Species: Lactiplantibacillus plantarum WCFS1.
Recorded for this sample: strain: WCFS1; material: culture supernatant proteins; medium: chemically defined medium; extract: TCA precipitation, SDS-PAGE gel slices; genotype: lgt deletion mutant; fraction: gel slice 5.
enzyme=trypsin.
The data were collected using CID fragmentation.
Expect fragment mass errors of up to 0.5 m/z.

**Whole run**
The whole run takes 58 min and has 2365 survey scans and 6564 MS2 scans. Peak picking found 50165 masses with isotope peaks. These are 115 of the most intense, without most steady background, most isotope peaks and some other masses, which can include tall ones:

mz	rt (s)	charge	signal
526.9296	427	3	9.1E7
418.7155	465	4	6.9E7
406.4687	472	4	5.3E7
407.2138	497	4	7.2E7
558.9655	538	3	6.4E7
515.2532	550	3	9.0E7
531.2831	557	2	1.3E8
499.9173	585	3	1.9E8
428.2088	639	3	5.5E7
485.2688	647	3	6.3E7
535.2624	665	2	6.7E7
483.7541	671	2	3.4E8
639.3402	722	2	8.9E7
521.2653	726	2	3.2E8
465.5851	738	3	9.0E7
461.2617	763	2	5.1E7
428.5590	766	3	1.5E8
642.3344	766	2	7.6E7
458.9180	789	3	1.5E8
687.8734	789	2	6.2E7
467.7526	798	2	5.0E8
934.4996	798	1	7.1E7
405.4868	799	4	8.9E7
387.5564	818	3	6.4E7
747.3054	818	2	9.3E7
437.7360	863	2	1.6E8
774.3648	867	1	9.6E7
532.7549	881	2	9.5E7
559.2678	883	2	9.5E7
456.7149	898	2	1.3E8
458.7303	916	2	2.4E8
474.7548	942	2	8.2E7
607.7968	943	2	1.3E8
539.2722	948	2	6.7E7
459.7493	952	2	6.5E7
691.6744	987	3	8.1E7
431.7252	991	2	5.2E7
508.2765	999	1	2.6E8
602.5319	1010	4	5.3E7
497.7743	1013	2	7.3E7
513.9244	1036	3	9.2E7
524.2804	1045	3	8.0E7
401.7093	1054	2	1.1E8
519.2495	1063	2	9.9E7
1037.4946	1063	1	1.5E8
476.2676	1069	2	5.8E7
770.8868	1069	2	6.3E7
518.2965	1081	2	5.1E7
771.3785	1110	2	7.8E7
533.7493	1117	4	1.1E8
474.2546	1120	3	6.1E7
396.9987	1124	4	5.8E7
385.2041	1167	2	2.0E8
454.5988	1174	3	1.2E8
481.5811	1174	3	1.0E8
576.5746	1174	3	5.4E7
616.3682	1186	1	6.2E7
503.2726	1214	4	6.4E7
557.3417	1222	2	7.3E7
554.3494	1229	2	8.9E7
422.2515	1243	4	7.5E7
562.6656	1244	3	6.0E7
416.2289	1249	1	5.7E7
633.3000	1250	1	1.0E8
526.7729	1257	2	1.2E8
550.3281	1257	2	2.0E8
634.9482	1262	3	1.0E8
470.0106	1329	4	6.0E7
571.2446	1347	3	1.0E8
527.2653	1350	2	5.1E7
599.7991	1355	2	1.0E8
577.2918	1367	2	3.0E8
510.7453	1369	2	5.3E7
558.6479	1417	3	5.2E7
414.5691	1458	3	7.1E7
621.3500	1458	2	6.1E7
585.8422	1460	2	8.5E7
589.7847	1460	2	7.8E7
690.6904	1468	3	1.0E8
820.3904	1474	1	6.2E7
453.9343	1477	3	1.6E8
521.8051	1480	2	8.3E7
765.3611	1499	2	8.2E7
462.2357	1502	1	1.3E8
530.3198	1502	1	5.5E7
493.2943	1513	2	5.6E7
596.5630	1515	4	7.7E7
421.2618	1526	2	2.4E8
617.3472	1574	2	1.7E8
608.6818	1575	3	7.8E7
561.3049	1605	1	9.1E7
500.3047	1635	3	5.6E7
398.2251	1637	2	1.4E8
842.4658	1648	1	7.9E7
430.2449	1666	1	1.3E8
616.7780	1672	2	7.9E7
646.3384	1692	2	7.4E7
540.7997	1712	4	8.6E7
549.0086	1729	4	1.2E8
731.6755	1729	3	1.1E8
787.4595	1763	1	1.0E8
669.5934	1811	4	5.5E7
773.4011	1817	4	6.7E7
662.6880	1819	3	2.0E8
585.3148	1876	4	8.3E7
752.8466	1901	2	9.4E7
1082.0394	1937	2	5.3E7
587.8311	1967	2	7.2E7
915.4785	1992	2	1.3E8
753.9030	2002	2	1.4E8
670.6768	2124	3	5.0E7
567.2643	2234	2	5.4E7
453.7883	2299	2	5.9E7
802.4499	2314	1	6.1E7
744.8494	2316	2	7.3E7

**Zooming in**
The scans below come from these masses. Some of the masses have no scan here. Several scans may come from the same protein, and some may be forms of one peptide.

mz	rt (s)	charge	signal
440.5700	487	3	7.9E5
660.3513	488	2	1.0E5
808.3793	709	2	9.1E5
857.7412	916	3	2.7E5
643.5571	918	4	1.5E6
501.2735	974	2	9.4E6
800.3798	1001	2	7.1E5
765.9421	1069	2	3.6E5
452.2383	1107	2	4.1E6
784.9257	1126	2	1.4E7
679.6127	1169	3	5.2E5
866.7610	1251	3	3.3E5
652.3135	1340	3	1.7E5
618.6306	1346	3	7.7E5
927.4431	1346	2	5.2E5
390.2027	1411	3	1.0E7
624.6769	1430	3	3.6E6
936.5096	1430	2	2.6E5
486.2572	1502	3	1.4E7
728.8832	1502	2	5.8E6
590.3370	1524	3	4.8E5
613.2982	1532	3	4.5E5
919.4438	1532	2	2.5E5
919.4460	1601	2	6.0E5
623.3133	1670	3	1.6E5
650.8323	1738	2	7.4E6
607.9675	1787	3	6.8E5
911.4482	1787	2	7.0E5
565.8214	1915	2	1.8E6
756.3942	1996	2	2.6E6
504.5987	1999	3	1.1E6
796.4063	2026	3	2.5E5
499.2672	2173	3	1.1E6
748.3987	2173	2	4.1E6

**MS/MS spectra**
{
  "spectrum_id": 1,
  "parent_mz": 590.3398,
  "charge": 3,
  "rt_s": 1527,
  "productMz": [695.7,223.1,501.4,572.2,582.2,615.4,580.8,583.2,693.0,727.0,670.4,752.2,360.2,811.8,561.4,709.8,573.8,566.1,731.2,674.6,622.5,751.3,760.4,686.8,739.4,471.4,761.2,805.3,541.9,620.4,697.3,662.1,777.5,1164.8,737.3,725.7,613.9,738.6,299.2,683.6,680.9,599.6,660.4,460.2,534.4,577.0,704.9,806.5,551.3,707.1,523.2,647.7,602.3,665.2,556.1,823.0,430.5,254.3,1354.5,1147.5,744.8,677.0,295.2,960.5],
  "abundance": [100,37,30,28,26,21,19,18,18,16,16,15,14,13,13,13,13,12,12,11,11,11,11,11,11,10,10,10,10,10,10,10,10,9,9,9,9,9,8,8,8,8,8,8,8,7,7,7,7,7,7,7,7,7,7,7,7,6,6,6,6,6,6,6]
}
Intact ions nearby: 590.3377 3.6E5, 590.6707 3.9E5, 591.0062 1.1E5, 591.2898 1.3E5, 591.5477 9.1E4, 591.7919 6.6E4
Leading candidate: no confident match

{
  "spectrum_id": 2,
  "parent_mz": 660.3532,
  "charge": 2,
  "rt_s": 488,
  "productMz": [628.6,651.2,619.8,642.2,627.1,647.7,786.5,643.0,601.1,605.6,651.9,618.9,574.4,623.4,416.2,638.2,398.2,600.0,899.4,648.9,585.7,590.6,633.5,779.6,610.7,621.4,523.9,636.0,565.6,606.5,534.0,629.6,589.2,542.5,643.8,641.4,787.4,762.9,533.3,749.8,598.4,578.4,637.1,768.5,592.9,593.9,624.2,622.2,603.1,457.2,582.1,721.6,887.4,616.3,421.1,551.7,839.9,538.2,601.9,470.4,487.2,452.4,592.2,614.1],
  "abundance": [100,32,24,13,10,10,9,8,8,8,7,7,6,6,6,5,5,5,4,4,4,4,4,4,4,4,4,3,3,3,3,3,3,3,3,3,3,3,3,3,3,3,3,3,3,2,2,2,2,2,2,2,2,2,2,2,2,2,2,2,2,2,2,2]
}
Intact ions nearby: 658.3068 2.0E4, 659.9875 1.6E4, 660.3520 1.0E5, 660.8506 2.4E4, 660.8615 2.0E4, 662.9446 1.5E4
Leading candidate: ATTM(+15.99)IKGNAPTAK
Probability: 0.99
From: Extracellular protein (lp_0141, F9USW1)
Fragment matches:
mz,ion
416.2,y4
421.1,b4
487.2,y5
601.1,y6
651.2,p-18^2
786.5,y8
787.4,y8 iso1
887.4,b9-17
899.4,y9

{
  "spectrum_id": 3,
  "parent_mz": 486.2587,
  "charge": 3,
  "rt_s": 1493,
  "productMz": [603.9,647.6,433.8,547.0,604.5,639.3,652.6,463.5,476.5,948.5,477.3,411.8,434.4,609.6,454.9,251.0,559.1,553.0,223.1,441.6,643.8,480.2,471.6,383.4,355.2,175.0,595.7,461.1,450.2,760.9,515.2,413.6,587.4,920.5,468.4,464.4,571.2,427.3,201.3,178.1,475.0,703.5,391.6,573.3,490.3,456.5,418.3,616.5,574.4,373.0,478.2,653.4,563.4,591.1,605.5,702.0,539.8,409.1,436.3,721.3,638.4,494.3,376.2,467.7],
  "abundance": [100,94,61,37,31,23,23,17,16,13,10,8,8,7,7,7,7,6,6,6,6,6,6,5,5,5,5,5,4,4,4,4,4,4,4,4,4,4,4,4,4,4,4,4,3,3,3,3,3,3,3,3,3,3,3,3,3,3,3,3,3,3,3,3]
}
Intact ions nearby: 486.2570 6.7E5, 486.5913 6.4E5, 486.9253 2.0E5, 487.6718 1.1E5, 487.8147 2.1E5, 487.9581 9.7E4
Leading candidate: YSNLIGVTDYRR
Probability: 0.99
From: Cell wall hydrolase/muramidase (acm2, F9URD9)
Fragment matches:
mz,ion
223.1,a2
251.0,b2
433.8,y7^2
490.3,y8^2
494.3,y3
547.0,y9^2
603.9,y10^2
647.6,y11^2

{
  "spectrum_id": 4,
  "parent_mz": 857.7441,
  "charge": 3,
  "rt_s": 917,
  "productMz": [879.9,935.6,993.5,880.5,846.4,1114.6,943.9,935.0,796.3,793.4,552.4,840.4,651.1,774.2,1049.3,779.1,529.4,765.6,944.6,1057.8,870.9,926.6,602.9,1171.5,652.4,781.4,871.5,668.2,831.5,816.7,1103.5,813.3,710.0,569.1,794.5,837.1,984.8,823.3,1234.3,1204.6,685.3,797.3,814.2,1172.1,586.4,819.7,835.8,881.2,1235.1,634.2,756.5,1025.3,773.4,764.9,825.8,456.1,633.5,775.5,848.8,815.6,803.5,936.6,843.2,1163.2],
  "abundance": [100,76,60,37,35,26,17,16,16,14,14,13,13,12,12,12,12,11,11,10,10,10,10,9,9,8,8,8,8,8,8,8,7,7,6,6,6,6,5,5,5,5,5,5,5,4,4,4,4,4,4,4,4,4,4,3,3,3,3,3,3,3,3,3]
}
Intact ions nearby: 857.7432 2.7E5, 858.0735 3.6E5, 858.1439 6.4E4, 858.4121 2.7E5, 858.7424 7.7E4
Leading candidate: NDNNQVQPDQDVTPTSGTHKFTK
Probability: 0.99
From: Cell wall hydrolase/muramidase (acm2, F9URD9)
Fragment matches:
mz,ion
552.4,y10^2
586.4,b5
602.9,y11^2
668.2,b6-17
685.3,b6
710.0,y13^2
774.2,y14^2
781.4,y21^3
796.3,b7-17
797.3,b7-17 iso1
813.3,b7
814.2,b7 iso1
831.5,y15^2
879.9,y16^2
935.0,y17-18^2
943.9,y17^2
993.5,y18^2
1057.8,y19^2
1103.5,y10
1114.6,y20^2
1171.5,y21^2
1204.6,y11

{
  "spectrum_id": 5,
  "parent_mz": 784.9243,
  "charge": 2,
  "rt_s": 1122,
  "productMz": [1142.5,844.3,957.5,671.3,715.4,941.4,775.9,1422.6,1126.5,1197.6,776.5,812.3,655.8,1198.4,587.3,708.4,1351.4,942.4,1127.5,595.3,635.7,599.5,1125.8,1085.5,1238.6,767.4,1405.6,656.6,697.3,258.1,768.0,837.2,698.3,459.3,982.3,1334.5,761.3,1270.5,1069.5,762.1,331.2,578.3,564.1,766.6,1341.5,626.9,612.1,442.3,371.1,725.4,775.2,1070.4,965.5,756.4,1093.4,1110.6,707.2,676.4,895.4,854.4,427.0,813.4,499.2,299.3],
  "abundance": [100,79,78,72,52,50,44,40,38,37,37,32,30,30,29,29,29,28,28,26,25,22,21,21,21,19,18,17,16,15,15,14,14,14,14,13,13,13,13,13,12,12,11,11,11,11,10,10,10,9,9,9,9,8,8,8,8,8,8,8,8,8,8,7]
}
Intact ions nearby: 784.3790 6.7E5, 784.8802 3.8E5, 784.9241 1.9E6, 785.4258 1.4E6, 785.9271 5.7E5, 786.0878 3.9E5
Leading candidate: INAQGQLEQQQLAK
Probability: 0.99
From: Extracellular protein (lp_2636, F9URD4)
Fragment matches:
mz,ion
299.3,b3
331.2,y3
427.0,b4
459.3,y4
587.3,y5
595.3,b6-17
612.1,b6
635.7,y11^2
671.3,y12^2
697.3,y6-18 or a7
707.2,b7-18
708.4,b7-17
715.4,y6
725.4,b7
775.9,p-18^2
837.2,b8-17
844.3,y7
854.4,b8
957.5,y8
965.5,b9-17
982.3,b9
1085.5,y9
1093.4,b10-17
1110.6,b10
1142.5,y10
1238.6,b11
1270.5,y11
1334.5,b12-17
1341.5,y12
1405.6,b13-17
1422.6,b13

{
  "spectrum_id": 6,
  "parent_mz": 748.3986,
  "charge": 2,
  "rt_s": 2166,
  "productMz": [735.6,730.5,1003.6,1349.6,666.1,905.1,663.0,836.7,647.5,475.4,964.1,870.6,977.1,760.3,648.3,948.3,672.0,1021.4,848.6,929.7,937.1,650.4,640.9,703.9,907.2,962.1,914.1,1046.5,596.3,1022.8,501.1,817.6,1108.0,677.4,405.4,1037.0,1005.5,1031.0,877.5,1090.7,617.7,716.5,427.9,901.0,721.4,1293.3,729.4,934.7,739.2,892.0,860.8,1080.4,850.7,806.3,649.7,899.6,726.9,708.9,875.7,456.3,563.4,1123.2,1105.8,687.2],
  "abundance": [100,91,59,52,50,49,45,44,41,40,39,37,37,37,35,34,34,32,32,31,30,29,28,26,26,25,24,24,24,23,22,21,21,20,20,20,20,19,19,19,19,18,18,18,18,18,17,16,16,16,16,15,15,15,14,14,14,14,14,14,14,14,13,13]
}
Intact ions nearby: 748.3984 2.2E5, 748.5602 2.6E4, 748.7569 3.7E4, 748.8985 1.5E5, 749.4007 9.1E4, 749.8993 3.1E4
Leading candidate: AMTSQEIFLSQIK
Probability: 0.99
From: Cell wall hydrolase/muramidase (acm2, F9URD9)
Fragment matches:
mz,ion
475.4,y4
501.1,b5-18
647.5,y11^2
735.6,y6
848.6,y7
1021.4,b9
1105.8,y9
1349.6,b12

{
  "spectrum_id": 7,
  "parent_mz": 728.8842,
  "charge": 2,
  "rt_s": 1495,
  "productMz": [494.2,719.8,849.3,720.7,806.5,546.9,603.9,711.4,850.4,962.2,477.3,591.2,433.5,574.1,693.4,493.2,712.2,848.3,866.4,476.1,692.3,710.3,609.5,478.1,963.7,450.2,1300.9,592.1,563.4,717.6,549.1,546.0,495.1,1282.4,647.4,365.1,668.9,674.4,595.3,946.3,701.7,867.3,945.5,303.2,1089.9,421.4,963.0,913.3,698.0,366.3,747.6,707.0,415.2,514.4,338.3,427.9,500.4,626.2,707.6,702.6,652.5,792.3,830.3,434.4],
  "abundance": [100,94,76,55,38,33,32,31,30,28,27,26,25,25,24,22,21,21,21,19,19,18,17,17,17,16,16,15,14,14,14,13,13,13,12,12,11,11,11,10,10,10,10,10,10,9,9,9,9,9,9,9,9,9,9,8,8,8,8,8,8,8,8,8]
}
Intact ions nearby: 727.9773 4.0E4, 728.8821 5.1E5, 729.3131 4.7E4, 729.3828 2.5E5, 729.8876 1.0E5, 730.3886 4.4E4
The same neutral mass as scan 3, at another charge and at about the same time. Shared peaks include scan 3's y3, y9^2, y10^2 and y11^2.
Leading candidate: YSNLIGVTDYRR
Probability: 0.99
From: Cell wall hydrolase/muramidase (acm2, F9URD9)
Fragment matches:
mz,ion
365.1,b3
450.2,a4
476.1,y3-18
478.1,b4
494.2,y3
495.1,y3 iso1
546.9,y9^2
574.1,b5-17
591.2,b5
603.9,y10^2
647.4,y11^2
692.3,y5-18
710.3,y5
719.8,p-18^2
792.3,y6-17
830.3,b8-18
848.3,b8 or y7-18
849.3,y7-17
850.4,y7-17 iso1
866.4,y7
867.3,y7 iso1
946.3,b9-17

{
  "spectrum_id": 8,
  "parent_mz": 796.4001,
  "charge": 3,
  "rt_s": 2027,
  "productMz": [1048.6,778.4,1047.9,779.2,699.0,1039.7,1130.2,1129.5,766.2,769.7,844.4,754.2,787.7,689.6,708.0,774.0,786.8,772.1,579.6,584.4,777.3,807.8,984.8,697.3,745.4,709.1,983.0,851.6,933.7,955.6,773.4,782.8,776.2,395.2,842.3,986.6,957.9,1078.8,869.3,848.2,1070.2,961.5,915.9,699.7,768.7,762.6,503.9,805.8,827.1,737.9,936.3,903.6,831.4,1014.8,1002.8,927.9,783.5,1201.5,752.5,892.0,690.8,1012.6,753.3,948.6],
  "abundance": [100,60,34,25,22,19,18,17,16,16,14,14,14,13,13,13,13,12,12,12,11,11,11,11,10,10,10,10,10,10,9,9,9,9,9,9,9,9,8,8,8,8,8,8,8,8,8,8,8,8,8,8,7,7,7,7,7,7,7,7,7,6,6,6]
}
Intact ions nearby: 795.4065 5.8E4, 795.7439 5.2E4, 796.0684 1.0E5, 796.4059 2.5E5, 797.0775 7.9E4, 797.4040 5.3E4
Leading candidate: KYPN(+0.98)WSASVEDHGAFLVVNPR
Probability: 0.80
Could also be: KYPNWSASVEDHGAFLVVNPR via the M+1 peak - 0.10
From: Cell wall hydrolase/muramidase (acm2, F9URD9)
Fragment matches for the leading candidate:
mz,ion
584.4,y5
697.3,y6
777.3,b6
805.8,y15^2
831.4,b7-17
844.4,y7
848.2,b7
955.6,y9-17
1048.6,y19^2
1130.2,y20^2

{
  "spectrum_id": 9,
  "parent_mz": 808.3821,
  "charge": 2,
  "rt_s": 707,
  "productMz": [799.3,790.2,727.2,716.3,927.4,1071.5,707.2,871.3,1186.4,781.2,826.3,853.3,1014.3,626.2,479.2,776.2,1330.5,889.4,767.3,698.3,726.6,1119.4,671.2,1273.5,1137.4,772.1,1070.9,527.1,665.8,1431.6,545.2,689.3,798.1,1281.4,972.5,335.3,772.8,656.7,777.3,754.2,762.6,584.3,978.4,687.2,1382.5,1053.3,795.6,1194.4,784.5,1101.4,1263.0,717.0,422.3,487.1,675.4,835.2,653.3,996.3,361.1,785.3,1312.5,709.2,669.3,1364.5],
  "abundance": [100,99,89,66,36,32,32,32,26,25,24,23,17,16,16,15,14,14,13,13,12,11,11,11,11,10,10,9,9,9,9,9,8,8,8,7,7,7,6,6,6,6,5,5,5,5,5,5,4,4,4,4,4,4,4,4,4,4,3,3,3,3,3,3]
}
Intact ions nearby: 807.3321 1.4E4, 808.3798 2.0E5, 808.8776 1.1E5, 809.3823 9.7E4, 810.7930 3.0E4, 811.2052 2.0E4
Leading candidate: ALTGSDGSTVTM(+15.99)GSTSK
Probability: 0.99
From: Cell surface protein, CscB family (lp_2978, F9USB0)
Fragment matches:
mz,ion
335.3,y3
422.3,y4
479.2,y5
527.1,b6-18
545.2,b6
584.3,b7-18
626.2,y6
665.8,y14^2
671.2,b8-18
689.3,b8
707.2,y15-18^2
709.2,y7-18
716.3,y15^2
727.2,y7
772.8,y16^2
790.2,b9
799.3,p-18^2
826.3,y8
871.3,b10-18
889.4,b10
927.4,y9
972.5,b11-18
996.3,y10-18
1014.3,y10
1053.3,y11-18
1071.5,y11
1119.4,b12-18
1137.4,b12
1186.4,y12
1194.4,b13
1273.5,y13
1281.4,b14
1312.5,y14-18
1330.5,y14
1364.5,b15-18
1382.5,b15
1431.6,y15

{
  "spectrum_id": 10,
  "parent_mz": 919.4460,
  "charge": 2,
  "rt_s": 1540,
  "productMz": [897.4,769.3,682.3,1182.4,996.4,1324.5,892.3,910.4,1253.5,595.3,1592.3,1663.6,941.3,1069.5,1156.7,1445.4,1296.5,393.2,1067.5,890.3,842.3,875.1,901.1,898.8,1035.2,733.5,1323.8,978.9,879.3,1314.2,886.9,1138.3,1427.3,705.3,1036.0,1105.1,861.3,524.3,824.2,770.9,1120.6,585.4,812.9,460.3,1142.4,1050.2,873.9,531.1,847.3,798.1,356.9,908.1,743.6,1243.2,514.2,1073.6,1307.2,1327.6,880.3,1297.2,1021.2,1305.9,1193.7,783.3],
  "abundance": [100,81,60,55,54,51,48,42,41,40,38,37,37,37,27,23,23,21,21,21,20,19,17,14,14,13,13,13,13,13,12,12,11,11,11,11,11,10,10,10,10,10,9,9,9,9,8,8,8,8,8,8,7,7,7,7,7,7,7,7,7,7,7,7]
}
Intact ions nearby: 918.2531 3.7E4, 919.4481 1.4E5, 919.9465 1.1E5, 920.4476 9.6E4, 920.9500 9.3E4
Leading candidate: IETAVAADAVQSSAMM(+15.99)AR
Probability: 0.95
From: Cell wall hydrolase/muramidase (acm2, F9URD9)
Fragment matches:
mz,ion
393.2,y3
514.2,b5
524.3,y4
585.4,b6
595.3,y5
682.3,y6
769.3,y7
798.1,y16^2
824.2,b9-18
842.3,b9
879.3,y8-18
897.4,y8
910.4,p-18^2
941.3,b10
996.4,y9
1067.5,y10
1069.5,b11
1156.7,b12
1182.4,y11
1253.5,y12
1296.5,b14-18
1324.5,y13
1445.4,b15
1663.6,b17

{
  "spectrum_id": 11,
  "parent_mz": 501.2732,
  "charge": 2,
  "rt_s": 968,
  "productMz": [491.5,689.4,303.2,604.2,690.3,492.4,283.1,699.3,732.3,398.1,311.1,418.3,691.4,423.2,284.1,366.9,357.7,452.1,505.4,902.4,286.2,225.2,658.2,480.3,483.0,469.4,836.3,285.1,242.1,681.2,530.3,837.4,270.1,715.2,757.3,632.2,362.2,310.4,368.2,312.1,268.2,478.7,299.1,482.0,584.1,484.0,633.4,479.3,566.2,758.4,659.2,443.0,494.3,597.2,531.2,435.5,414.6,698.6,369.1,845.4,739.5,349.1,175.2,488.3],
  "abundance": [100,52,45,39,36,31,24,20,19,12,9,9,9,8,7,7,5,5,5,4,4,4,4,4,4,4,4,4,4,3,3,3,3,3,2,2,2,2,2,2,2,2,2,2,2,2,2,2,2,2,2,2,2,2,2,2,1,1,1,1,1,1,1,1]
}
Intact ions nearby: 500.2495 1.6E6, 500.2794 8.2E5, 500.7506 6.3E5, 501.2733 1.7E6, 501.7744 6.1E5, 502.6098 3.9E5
Leading candidate: VGLQVSDQR
Probability: 0.99
From: Cell surface protein, CscB family (lp_2978, F9USB0)
Fragment matches:
mz,ion
242.1,a3
270.1,b3
286.2,y2-17
303.2,y2
398.1,b4
418.3,y3
423.2,y7^2
480.3,b5-17
505.4,y4
584.1,b6
604.2,y5
699.3,b7
715.2,y6-17
732.3,y6
902.4,y8

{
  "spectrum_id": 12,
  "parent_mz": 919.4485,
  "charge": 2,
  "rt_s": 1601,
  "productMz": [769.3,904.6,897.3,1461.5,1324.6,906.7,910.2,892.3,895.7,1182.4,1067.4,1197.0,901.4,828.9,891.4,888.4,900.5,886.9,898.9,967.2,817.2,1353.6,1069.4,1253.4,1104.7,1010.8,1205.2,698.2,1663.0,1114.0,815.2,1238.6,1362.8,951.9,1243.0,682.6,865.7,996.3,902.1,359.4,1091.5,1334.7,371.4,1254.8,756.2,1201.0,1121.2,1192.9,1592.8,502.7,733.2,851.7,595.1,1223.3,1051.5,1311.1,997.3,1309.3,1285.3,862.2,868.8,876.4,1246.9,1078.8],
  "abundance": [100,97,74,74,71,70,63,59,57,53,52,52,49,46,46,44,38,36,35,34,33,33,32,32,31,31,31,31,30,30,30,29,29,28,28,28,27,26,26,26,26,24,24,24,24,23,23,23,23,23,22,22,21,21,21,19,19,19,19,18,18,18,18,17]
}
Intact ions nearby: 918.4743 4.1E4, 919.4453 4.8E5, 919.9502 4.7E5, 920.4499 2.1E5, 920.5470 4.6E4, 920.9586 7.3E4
The same precursor as scan 10. A modification may sit on another residue here, which would move the fragments between the two sites. The peaks in common include scan 10's y5, y7, y8, y9, y10, y11, y12 and y13.
Leading candidate: IETAVAADAVQSSAM(+15.99)MAR
Probability: 0.60
Could also be: IETAVAADAVQSSAMM(+15.99)AR - 0.35
From: Cell wall hydrolase/muramidase (acm2, F9URD9)
Fragment matches for the leading candidate:
mz,ion
595.1,y5
769.3,y7
897.3,y8
910.2,p-18^2
996.3,y9
997.3,y9 iso1
1051.5,b11-18
1067.4,y10
1069.4,b11
1182.4,y11
1253.4,y12
1324.6,y13
1461.5,b15

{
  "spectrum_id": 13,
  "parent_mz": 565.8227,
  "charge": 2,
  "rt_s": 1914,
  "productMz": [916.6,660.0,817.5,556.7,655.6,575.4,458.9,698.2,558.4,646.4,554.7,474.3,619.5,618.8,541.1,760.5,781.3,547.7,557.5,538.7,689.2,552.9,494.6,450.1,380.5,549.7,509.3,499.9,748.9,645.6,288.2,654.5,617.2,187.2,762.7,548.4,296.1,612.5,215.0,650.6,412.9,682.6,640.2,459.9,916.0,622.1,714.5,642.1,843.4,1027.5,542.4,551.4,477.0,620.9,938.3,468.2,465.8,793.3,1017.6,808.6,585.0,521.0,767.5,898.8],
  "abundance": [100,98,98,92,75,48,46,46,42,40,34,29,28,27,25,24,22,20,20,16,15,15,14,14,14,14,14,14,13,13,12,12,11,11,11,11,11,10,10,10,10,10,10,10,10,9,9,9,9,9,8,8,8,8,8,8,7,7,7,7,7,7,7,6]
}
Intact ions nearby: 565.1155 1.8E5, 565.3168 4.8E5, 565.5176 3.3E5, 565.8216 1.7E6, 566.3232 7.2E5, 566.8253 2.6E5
Leading candidate: LTVGNATWLR
Probability: 0.99
From: Cell wall hydrolase/muramidase (acm2, F9URD9)
Fragment matches:
mz,ion
187.2,a2
288.2,y2
458.9,y8^2
474.3,y3
556.7,p-18^2
558.4,y4-17
575.4,y4
646.4,y5
760.5,y6
817.5,y7
843.4,b8
916.6,y8
1017.6,y9

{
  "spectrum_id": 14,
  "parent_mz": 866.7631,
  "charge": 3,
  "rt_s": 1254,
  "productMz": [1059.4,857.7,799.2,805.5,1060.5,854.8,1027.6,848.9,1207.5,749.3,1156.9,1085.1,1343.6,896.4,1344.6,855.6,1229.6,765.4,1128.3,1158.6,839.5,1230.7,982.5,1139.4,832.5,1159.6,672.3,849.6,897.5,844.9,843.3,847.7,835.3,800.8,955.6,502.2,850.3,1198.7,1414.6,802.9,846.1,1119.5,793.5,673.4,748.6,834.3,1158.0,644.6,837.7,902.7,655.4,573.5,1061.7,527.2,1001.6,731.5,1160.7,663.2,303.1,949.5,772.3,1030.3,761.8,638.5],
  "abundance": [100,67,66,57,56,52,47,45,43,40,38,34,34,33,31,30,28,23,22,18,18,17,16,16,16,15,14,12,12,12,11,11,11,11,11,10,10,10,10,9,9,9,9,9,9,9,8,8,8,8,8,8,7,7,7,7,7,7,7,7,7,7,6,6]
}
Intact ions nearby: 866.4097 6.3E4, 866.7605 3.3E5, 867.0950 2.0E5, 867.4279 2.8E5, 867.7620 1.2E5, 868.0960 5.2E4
Leading candidate: ALTGSDGSTVTM(+15.99)GSTSKVGLQVSDQR
Probability: 0.90
From: Cell surface protein, CscB family (lp_2978, F9USB0)
Fragment matches:
mz,ion
303.1,y2
527.2,b6-18
731.5,y14^2
772.3,b9-18
799.2,b17^2
843.3,y25^3
848.9,b18^2
902.7,y8
955.6,y18^2
1001.6,y9
1027.6,y20^2
1085.1,y21^2
1119.5,b12-18 or y22-18^2
1156.9,y23^2
1198.7,y11-18 or y24-18^2
1207.5,y24^2

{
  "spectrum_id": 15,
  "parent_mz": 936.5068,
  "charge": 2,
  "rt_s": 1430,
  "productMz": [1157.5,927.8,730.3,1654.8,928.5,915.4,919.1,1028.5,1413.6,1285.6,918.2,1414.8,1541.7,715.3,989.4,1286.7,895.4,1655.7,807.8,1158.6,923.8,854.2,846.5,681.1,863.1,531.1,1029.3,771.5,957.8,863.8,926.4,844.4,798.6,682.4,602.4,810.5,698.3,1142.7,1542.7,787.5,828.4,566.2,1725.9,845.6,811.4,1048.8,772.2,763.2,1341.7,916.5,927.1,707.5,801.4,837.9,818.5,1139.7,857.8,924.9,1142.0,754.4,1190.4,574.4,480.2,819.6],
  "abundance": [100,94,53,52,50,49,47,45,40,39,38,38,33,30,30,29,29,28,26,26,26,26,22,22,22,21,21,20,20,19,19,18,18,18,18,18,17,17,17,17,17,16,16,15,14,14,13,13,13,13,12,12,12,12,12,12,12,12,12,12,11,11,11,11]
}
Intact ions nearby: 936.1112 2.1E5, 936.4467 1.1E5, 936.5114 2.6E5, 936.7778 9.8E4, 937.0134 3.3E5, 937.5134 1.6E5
Against scan 5, this peptide measures about 303.16 Da heavier. Shared peaks include scan 5's y6, y7 and y12. Moved by the same mass: that scan's b3 to 602.4 (b5 here), b4 to 730.3 (b6 here), b6 to 915.4 (b8 here), b7 to 1028.5 (b9 here), b8 to 1157.5 (b10 here).
Leading candidate: FRINAQGQLEQQQLAK
Probability: 0.99
From: Extracellular protein (lp_2636, F9URD4)
Fragment matches:
mz,ion
531.1,b4
602.4,b5
698.3,y6-17
707.5,b12^2
715.3,y6
730.3,b6
771.5,b13^2
844.4,y7
863.1,y15^2
915.4,b8
916.5,b8 iso1
927.8,p-18^2
1028.5,b9
1029.3,b9 iso1
1157.5,b10
1158.6,b10 iso1
1285.6,b11
1286.7,b11 iso1
1341.7,y12
1413.6,b12
1414.8,b12 iso1
1541.7,b13
1542.7,b13 iso1
1654.8,b14
1655.7,b14 iso1
1725.9,b15

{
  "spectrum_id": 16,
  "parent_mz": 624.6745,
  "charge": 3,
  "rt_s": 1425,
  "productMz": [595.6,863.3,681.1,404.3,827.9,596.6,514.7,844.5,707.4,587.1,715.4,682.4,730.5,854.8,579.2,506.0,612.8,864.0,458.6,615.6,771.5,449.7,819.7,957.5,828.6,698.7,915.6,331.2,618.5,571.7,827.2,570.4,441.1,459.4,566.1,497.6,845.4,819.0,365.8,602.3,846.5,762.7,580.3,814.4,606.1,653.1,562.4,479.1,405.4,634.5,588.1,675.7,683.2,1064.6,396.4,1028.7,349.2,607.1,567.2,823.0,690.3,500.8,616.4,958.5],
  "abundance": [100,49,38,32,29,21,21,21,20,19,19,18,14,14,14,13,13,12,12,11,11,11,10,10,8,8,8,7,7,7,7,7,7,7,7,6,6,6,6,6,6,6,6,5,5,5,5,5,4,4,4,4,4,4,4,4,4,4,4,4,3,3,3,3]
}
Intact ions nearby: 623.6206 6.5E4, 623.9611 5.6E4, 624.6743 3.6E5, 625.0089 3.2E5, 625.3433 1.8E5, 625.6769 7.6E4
The same neutral mass as scan 15, at another charge and at about the same time. Recurring here: that scan's b5, b6, b8, b12^2, b13^2, y6 and y7.
Leading candidate: FRINAQGQLEQQQLAK
Probability: 0.99
From: Extracellular protein (lp_2636, F9URD4)
Fragment matches:
mz,ion
331.2,y3
458.6,b8^2
506.0,b9-18^2
514.7,b9^2
579.2,b10^2
602.3,b5
707.4,b12^2
715.4,y6
730.5,b6
771.5,b13^2
827.9,b14^2
844.5,y7
845.4,y7 iso1
863.3,y15^2 or b15^2
915.6,b8
957.5,y8
958.5,y8 iso1

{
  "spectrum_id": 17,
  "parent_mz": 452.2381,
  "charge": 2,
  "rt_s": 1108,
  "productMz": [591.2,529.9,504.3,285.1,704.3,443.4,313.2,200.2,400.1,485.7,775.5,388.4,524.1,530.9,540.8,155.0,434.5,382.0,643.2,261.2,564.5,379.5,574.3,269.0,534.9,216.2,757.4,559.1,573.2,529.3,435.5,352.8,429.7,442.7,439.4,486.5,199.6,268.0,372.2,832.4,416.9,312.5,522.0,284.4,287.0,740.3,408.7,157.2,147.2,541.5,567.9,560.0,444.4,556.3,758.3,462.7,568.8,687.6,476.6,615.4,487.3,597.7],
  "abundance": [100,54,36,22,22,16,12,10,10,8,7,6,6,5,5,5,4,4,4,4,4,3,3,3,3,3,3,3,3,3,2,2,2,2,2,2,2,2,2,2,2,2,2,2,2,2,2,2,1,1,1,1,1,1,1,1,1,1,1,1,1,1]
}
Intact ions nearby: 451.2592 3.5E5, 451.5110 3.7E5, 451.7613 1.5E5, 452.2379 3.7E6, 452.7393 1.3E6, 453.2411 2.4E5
Leading candidate: AGAISGWNK
Probability: 0.99
From: Cell wall hydrolase/muramidase (acm2, F9URD9)
Fragment matches:
mz,ion
200.2,b3
261.2,y2
285.1,a4
313.2,b4
352.8,y6^2
388.4,y7^2
400.1,b5
443.4,p-18^2
504.3,y4
573.2,y5-18
574.3,y5-17
591.2,y5
643.2,b7
704.3,y6
775.5,y7

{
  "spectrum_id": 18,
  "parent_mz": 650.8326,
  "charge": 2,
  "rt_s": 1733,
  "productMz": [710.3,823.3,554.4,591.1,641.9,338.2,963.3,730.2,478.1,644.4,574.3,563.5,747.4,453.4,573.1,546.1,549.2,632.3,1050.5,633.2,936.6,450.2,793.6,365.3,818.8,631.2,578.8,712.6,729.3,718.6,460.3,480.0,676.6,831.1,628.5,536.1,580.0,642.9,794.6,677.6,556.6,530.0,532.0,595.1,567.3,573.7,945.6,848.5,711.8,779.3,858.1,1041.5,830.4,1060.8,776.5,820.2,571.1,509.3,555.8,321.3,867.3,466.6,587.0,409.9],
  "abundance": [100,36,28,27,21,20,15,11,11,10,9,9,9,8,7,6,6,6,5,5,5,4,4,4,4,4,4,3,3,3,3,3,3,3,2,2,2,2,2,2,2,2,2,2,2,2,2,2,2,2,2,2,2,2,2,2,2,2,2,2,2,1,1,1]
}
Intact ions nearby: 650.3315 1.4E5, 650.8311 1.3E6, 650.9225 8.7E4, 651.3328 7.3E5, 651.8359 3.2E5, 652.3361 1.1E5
Relative to scan 7, the neutral mass is about 156.10 Da lighter. Recurring here: that scan's b3, b4 and b5. Shifted by that mass: that scan's y3 to 338.2 (y2 here), y5 to 554.4 (y4 here), y7 to 710.3 (y6 here).
Leading candidate: YSNLIGVTDYR
Probability: 0.99
From: Cell wall hydrolase/muramidase (acm2, F9URD9)
Fragment matches:
mz,ion
338.2,y2
365.3,b3
450.2,a4
453.4,y3
460.3,b4-18
478.1,b4
554.4,y4
574.3,b5-17
591.1,b5
631.2,b6-17
641.9,p-18^2
710.3,y6
729.3,b7-18
730.2,b7-17
747.4,b7
823.3,y7
936.6,y8
963.3,b9
1050.5,y9

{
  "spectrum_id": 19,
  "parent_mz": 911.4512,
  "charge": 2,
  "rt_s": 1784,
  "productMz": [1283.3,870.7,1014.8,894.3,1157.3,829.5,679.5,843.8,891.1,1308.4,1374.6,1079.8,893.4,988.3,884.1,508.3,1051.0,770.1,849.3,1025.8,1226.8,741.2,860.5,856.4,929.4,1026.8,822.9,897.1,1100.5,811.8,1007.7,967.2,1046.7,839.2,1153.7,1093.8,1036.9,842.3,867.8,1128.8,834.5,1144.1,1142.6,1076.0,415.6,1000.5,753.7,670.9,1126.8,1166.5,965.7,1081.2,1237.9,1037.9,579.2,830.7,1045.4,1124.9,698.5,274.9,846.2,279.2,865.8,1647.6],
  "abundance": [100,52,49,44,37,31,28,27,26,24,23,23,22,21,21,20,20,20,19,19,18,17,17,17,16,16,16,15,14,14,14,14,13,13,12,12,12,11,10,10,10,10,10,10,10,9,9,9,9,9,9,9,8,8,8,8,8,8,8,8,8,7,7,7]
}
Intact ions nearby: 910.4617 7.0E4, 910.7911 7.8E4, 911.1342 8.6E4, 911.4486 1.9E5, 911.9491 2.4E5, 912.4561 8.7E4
Against scan 10, this peptide measures about 15.99 Da lighter. Recurring here: scan 10's b9. Shifted by that mass: scan 10's b17 to 1647.6, y4 to 508.3, y5 to 579.2, y11 to 1166.5, y13 to 1308.4.
Leading candidate: IETAVAADAVQSSAMMAR
Probability: 0.90
From: Cell wall hydrolase/muramidase (acm2, F9URD9)
Fragment matches:
mz,ion
508.3,y4
579.2,y5
842.3,b9
1166.5,y11
1308.4,y13
1647.6,b17

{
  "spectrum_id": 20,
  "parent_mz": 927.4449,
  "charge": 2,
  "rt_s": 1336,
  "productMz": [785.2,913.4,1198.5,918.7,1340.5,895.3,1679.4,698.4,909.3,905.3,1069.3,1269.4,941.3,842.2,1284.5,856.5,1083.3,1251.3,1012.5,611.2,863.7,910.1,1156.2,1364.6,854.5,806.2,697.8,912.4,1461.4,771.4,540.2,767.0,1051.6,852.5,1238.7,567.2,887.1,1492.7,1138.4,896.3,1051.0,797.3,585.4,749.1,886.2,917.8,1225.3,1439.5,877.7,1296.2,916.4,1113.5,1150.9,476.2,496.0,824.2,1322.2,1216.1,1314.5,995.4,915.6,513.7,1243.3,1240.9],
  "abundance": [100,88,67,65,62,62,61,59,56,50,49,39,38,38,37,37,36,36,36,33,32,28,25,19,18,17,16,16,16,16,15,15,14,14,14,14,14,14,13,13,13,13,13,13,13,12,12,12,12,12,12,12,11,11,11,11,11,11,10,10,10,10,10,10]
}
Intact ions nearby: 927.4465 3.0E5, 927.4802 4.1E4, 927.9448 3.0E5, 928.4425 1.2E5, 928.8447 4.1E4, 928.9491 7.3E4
Compared with scan 10, this peptide measures about 16.00 Da heavier. The peaks in common include that scan's b6, b9, b10, b11 and b12. Shifted by that mass: that scan's b15 to 1461.4, b17 to 1679.4, y4 to 540.2, y5 to 611.2, y6 to 698.4.
Leading candidate: IETAVAADAVQSSAM(+15.99)M(+15.99)AR
Probability: 0.99
From: Cell wall hydrolase/muramidase (acm2, F9URD9)
Fragment matches:
mz,ion
496.0,b5-18
540.2,y4
567.2,b6-18
585.4,b6
611.2,y5
698.4,y6
771.4,b8
785.2,y7
806.2,y16^2
824.2,b9-18
842.2,b9
913.4,y8
918.7,p-18^2
941.3,b10
1012.5,y9
1069.3,b11
1083.3,y10
1138.4,b12-18
1156.2,b12
1198.5,y11
1225.3,b13-18
1243.3,b13
1269.4,y12
1314.5,b14
1340.5,y13
1439.5,y14
1461.4,b15
1679.4,b17

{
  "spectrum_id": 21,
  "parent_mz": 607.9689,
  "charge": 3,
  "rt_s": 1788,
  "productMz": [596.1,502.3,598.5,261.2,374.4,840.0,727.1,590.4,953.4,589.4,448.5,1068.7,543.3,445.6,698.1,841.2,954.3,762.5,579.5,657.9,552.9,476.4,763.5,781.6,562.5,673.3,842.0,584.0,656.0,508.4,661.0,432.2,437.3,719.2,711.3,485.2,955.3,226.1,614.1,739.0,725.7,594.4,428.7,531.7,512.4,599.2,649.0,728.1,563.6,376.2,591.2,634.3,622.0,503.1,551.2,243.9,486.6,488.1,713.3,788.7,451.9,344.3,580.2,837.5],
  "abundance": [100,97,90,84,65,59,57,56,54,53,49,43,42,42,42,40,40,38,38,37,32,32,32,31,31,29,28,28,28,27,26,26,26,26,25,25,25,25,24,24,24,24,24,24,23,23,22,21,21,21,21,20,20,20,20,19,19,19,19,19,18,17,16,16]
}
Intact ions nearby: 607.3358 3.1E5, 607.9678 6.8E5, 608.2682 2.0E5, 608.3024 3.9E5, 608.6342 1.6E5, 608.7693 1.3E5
Leading candidate: IETAVAADAVQSSAMMAR
Probability: 0.90
From: Cell wall hydrolase/muramidase (acm2, F9URD9)
Fragment matches:
mz,ion
344.3,b3
508.4,y4
584.0,y11^2
657.9,b14^2
788.7,b16^2

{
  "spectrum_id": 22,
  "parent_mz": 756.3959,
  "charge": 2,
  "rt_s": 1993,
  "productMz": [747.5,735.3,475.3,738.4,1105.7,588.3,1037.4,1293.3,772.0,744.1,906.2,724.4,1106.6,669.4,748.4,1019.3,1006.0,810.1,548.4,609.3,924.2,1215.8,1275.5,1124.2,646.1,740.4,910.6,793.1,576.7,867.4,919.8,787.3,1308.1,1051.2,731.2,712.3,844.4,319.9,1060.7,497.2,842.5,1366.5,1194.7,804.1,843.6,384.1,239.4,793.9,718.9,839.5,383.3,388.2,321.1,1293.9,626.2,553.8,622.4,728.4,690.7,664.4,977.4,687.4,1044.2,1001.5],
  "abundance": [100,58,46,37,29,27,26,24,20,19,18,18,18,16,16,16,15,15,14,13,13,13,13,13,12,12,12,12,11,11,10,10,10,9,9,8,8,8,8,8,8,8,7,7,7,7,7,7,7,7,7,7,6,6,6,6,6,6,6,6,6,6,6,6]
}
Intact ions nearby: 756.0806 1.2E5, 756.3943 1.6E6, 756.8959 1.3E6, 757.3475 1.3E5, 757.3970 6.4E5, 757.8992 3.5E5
Compared with scan 6, this peptide measures about 15.99 Da heavier. Shared peaks include scan 6's y4, y6 and y9. Shifted by that mass: scan 6's b9 to 1037.4.
Leading candidate: AM(+15.99)TSQEIFLSQIK
Probability: 0.99
From: Cell wall hydrolase/muramidase (acm2, F9URD9)
Fragment matches:
mz,ion
319.9,b3
388.2,y3
475.3,y4
588.3,y5
646.1,b6-18
664.4,b6
735.3,y6
747.5,p-18^2
906.2,b8-18
924.2,b8
977.4,y8
1019.3,b9-18
1037.4,b9
1105.7,y9
1106.6,y9 iso1
1124.2,b10

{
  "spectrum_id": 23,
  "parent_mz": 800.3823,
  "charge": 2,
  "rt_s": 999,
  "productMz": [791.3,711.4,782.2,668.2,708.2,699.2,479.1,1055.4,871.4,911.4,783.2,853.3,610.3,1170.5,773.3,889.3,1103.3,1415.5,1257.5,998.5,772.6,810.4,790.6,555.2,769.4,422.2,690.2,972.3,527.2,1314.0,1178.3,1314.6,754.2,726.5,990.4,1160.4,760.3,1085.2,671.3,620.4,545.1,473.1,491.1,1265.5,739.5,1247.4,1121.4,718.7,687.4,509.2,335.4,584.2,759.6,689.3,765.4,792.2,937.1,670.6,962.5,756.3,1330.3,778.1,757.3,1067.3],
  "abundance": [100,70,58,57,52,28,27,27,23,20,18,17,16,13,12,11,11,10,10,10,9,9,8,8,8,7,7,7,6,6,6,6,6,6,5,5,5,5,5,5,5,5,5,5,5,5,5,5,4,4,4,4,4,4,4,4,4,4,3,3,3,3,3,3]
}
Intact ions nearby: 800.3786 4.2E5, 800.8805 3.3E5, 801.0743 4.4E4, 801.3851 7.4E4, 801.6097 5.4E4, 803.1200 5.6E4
Compared with scan 9, this peptide measures about 16.00 Da lighter. Recurring here: that scan's b6, b8, b10, y4 and y5. Moved by the same mass: scan 9's b12 to 1121.4, b14 to 1265.5, y6 to 610.3, y7 to 711.4, y8 to 810.4.
Leading candidate: ALTGSDGSTVTMGSTSK
Probability: 0.99
From: Cell surface protein, CscB family (lp_2978, F9USB0)
Fragment matches:
mz,ion
422.2,y4
479.1,y5
527.2,b6-18
545.1,b6
584.2,b7-18
610.3,y6
671.3,b8-18
689.3,b8
708.2,y15^2
711.4,y7
773.3,b9-17
791.3,p-18^2
810.4,y8
871.4,b10-18
889.3,b10
911.4,y9
962.5,a11
990.4,b11
998.5,y10
1055.4,y11
1103.3,b12-18
1121.4,b12
1170.5,y12
1257.5,y13
1265.5,b14
1314.6,y14
1415.5,y15

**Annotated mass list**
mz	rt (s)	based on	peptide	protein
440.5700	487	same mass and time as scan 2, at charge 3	ATTM(+15.99)IKGNAPTAK	Extracellular protein (F9USW1)
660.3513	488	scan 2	ATTM(+15.99)IKGNAPTAK	Extracellular protein (F9USW1)
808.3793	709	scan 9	ALTGSDGSTVTM(+15.99)GSTSK	Cell surface protein, CscB family (F9USB0)
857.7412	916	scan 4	NDNNQVQPDQDVTPTSGTHKFTK	acm2
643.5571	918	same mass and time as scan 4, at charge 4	NDNNQVQPDQDVTPTSGTHKFTK	acm2
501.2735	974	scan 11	VGLQVSDQR	Cell surface protein, CscB family (F9USB0)
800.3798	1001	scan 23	ALTGSDGSTVTMGSTSK	Cell surface protein, CscB family (F9USB0)
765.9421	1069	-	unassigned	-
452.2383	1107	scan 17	AGAISGWNK	acm2
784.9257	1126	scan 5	INAQGQLEQQQLAK	Extracellular protein (F9URD4)
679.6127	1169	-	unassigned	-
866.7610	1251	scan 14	ALTGSDGSTVTM(+15.99)GSTSKVGLQVSDQR	Cell surface protein, CscB family (F9USB0)
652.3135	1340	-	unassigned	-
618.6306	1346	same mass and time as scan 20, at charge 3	IETAVAADAVQSSAM(+15.99)M(+15.99)AR	acm2
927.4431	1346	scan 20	IETAVAADAVQSSAM(+15.99)M(+15.99)AR	acm2
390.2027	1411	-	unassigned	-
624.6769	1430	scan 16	FRINAQGQLEQQQLAK	Extracellular protein (F9URD4)
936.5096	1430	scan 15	FRINAQGQLEQQQLAK	Extracellular protein (F9URD4)
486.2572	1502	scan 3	YSNLIGVTDYRR	acm2
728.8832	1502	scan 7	YSNLIGVTDYRR	acm2
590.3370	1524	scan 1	unassigned	-
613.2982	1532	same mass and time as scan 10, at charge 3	IETAVAADAVQSSAMM(+15.99)AR	acm2
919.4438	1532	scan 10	IETAVAADAVQSSAMM(+15.99)AR	acm2
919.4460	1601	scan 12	IETAVAADAVQSSAM(+15.99)MAR (site uncertain)	acm2
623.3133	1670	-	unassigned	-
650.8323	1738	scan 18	YSNLIGVTDYR	acm2
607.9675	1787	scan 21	IETAVAADAVQSSAMMAR	acm2
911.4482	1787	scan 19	IETAVAADAVQSSAMMAR	acm2
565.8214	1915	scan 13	LTVGNATWLR	acm2
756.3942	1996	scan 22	AM(+15.99)TSQEIFLSQIK	acm2
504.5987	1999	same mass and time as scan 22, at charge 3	AM(+15.99)TSQEIFLSQIK	acm2
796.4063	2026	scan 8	KYPN(+0.98)WSASVEDHGAFLVVNPR (uncertain)	acm2
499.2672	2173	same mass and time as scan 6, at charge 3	AMTSQEIFLSQIK	acm2
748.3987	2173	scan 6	AMTSQEIFLSQIK	acm2

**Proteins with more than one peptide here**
- Scans 3, 4, 6, 7, 8, 10, 12, 13, 17, 18, 19, 20, 21 and 22: 8 peptides of Cell wall hydrolase/muramidase (acm2, F9URD9). These scans cover residues 219-236, 240-261, 324-356, 401-423 and 453-462 of its 785 residues.
- Scans 5, 15 and 16: 2 peptides of Extracellular protein (lp_2636, F9URD4). These scans cover residues 194-209 of its 220 residues.
- Scans 9, 11, 14 and 23: 3 peptides of Cell surface protein, CscB family (lp_2978, F9USB0). These scans cover residues 105-130 of its 260 residues.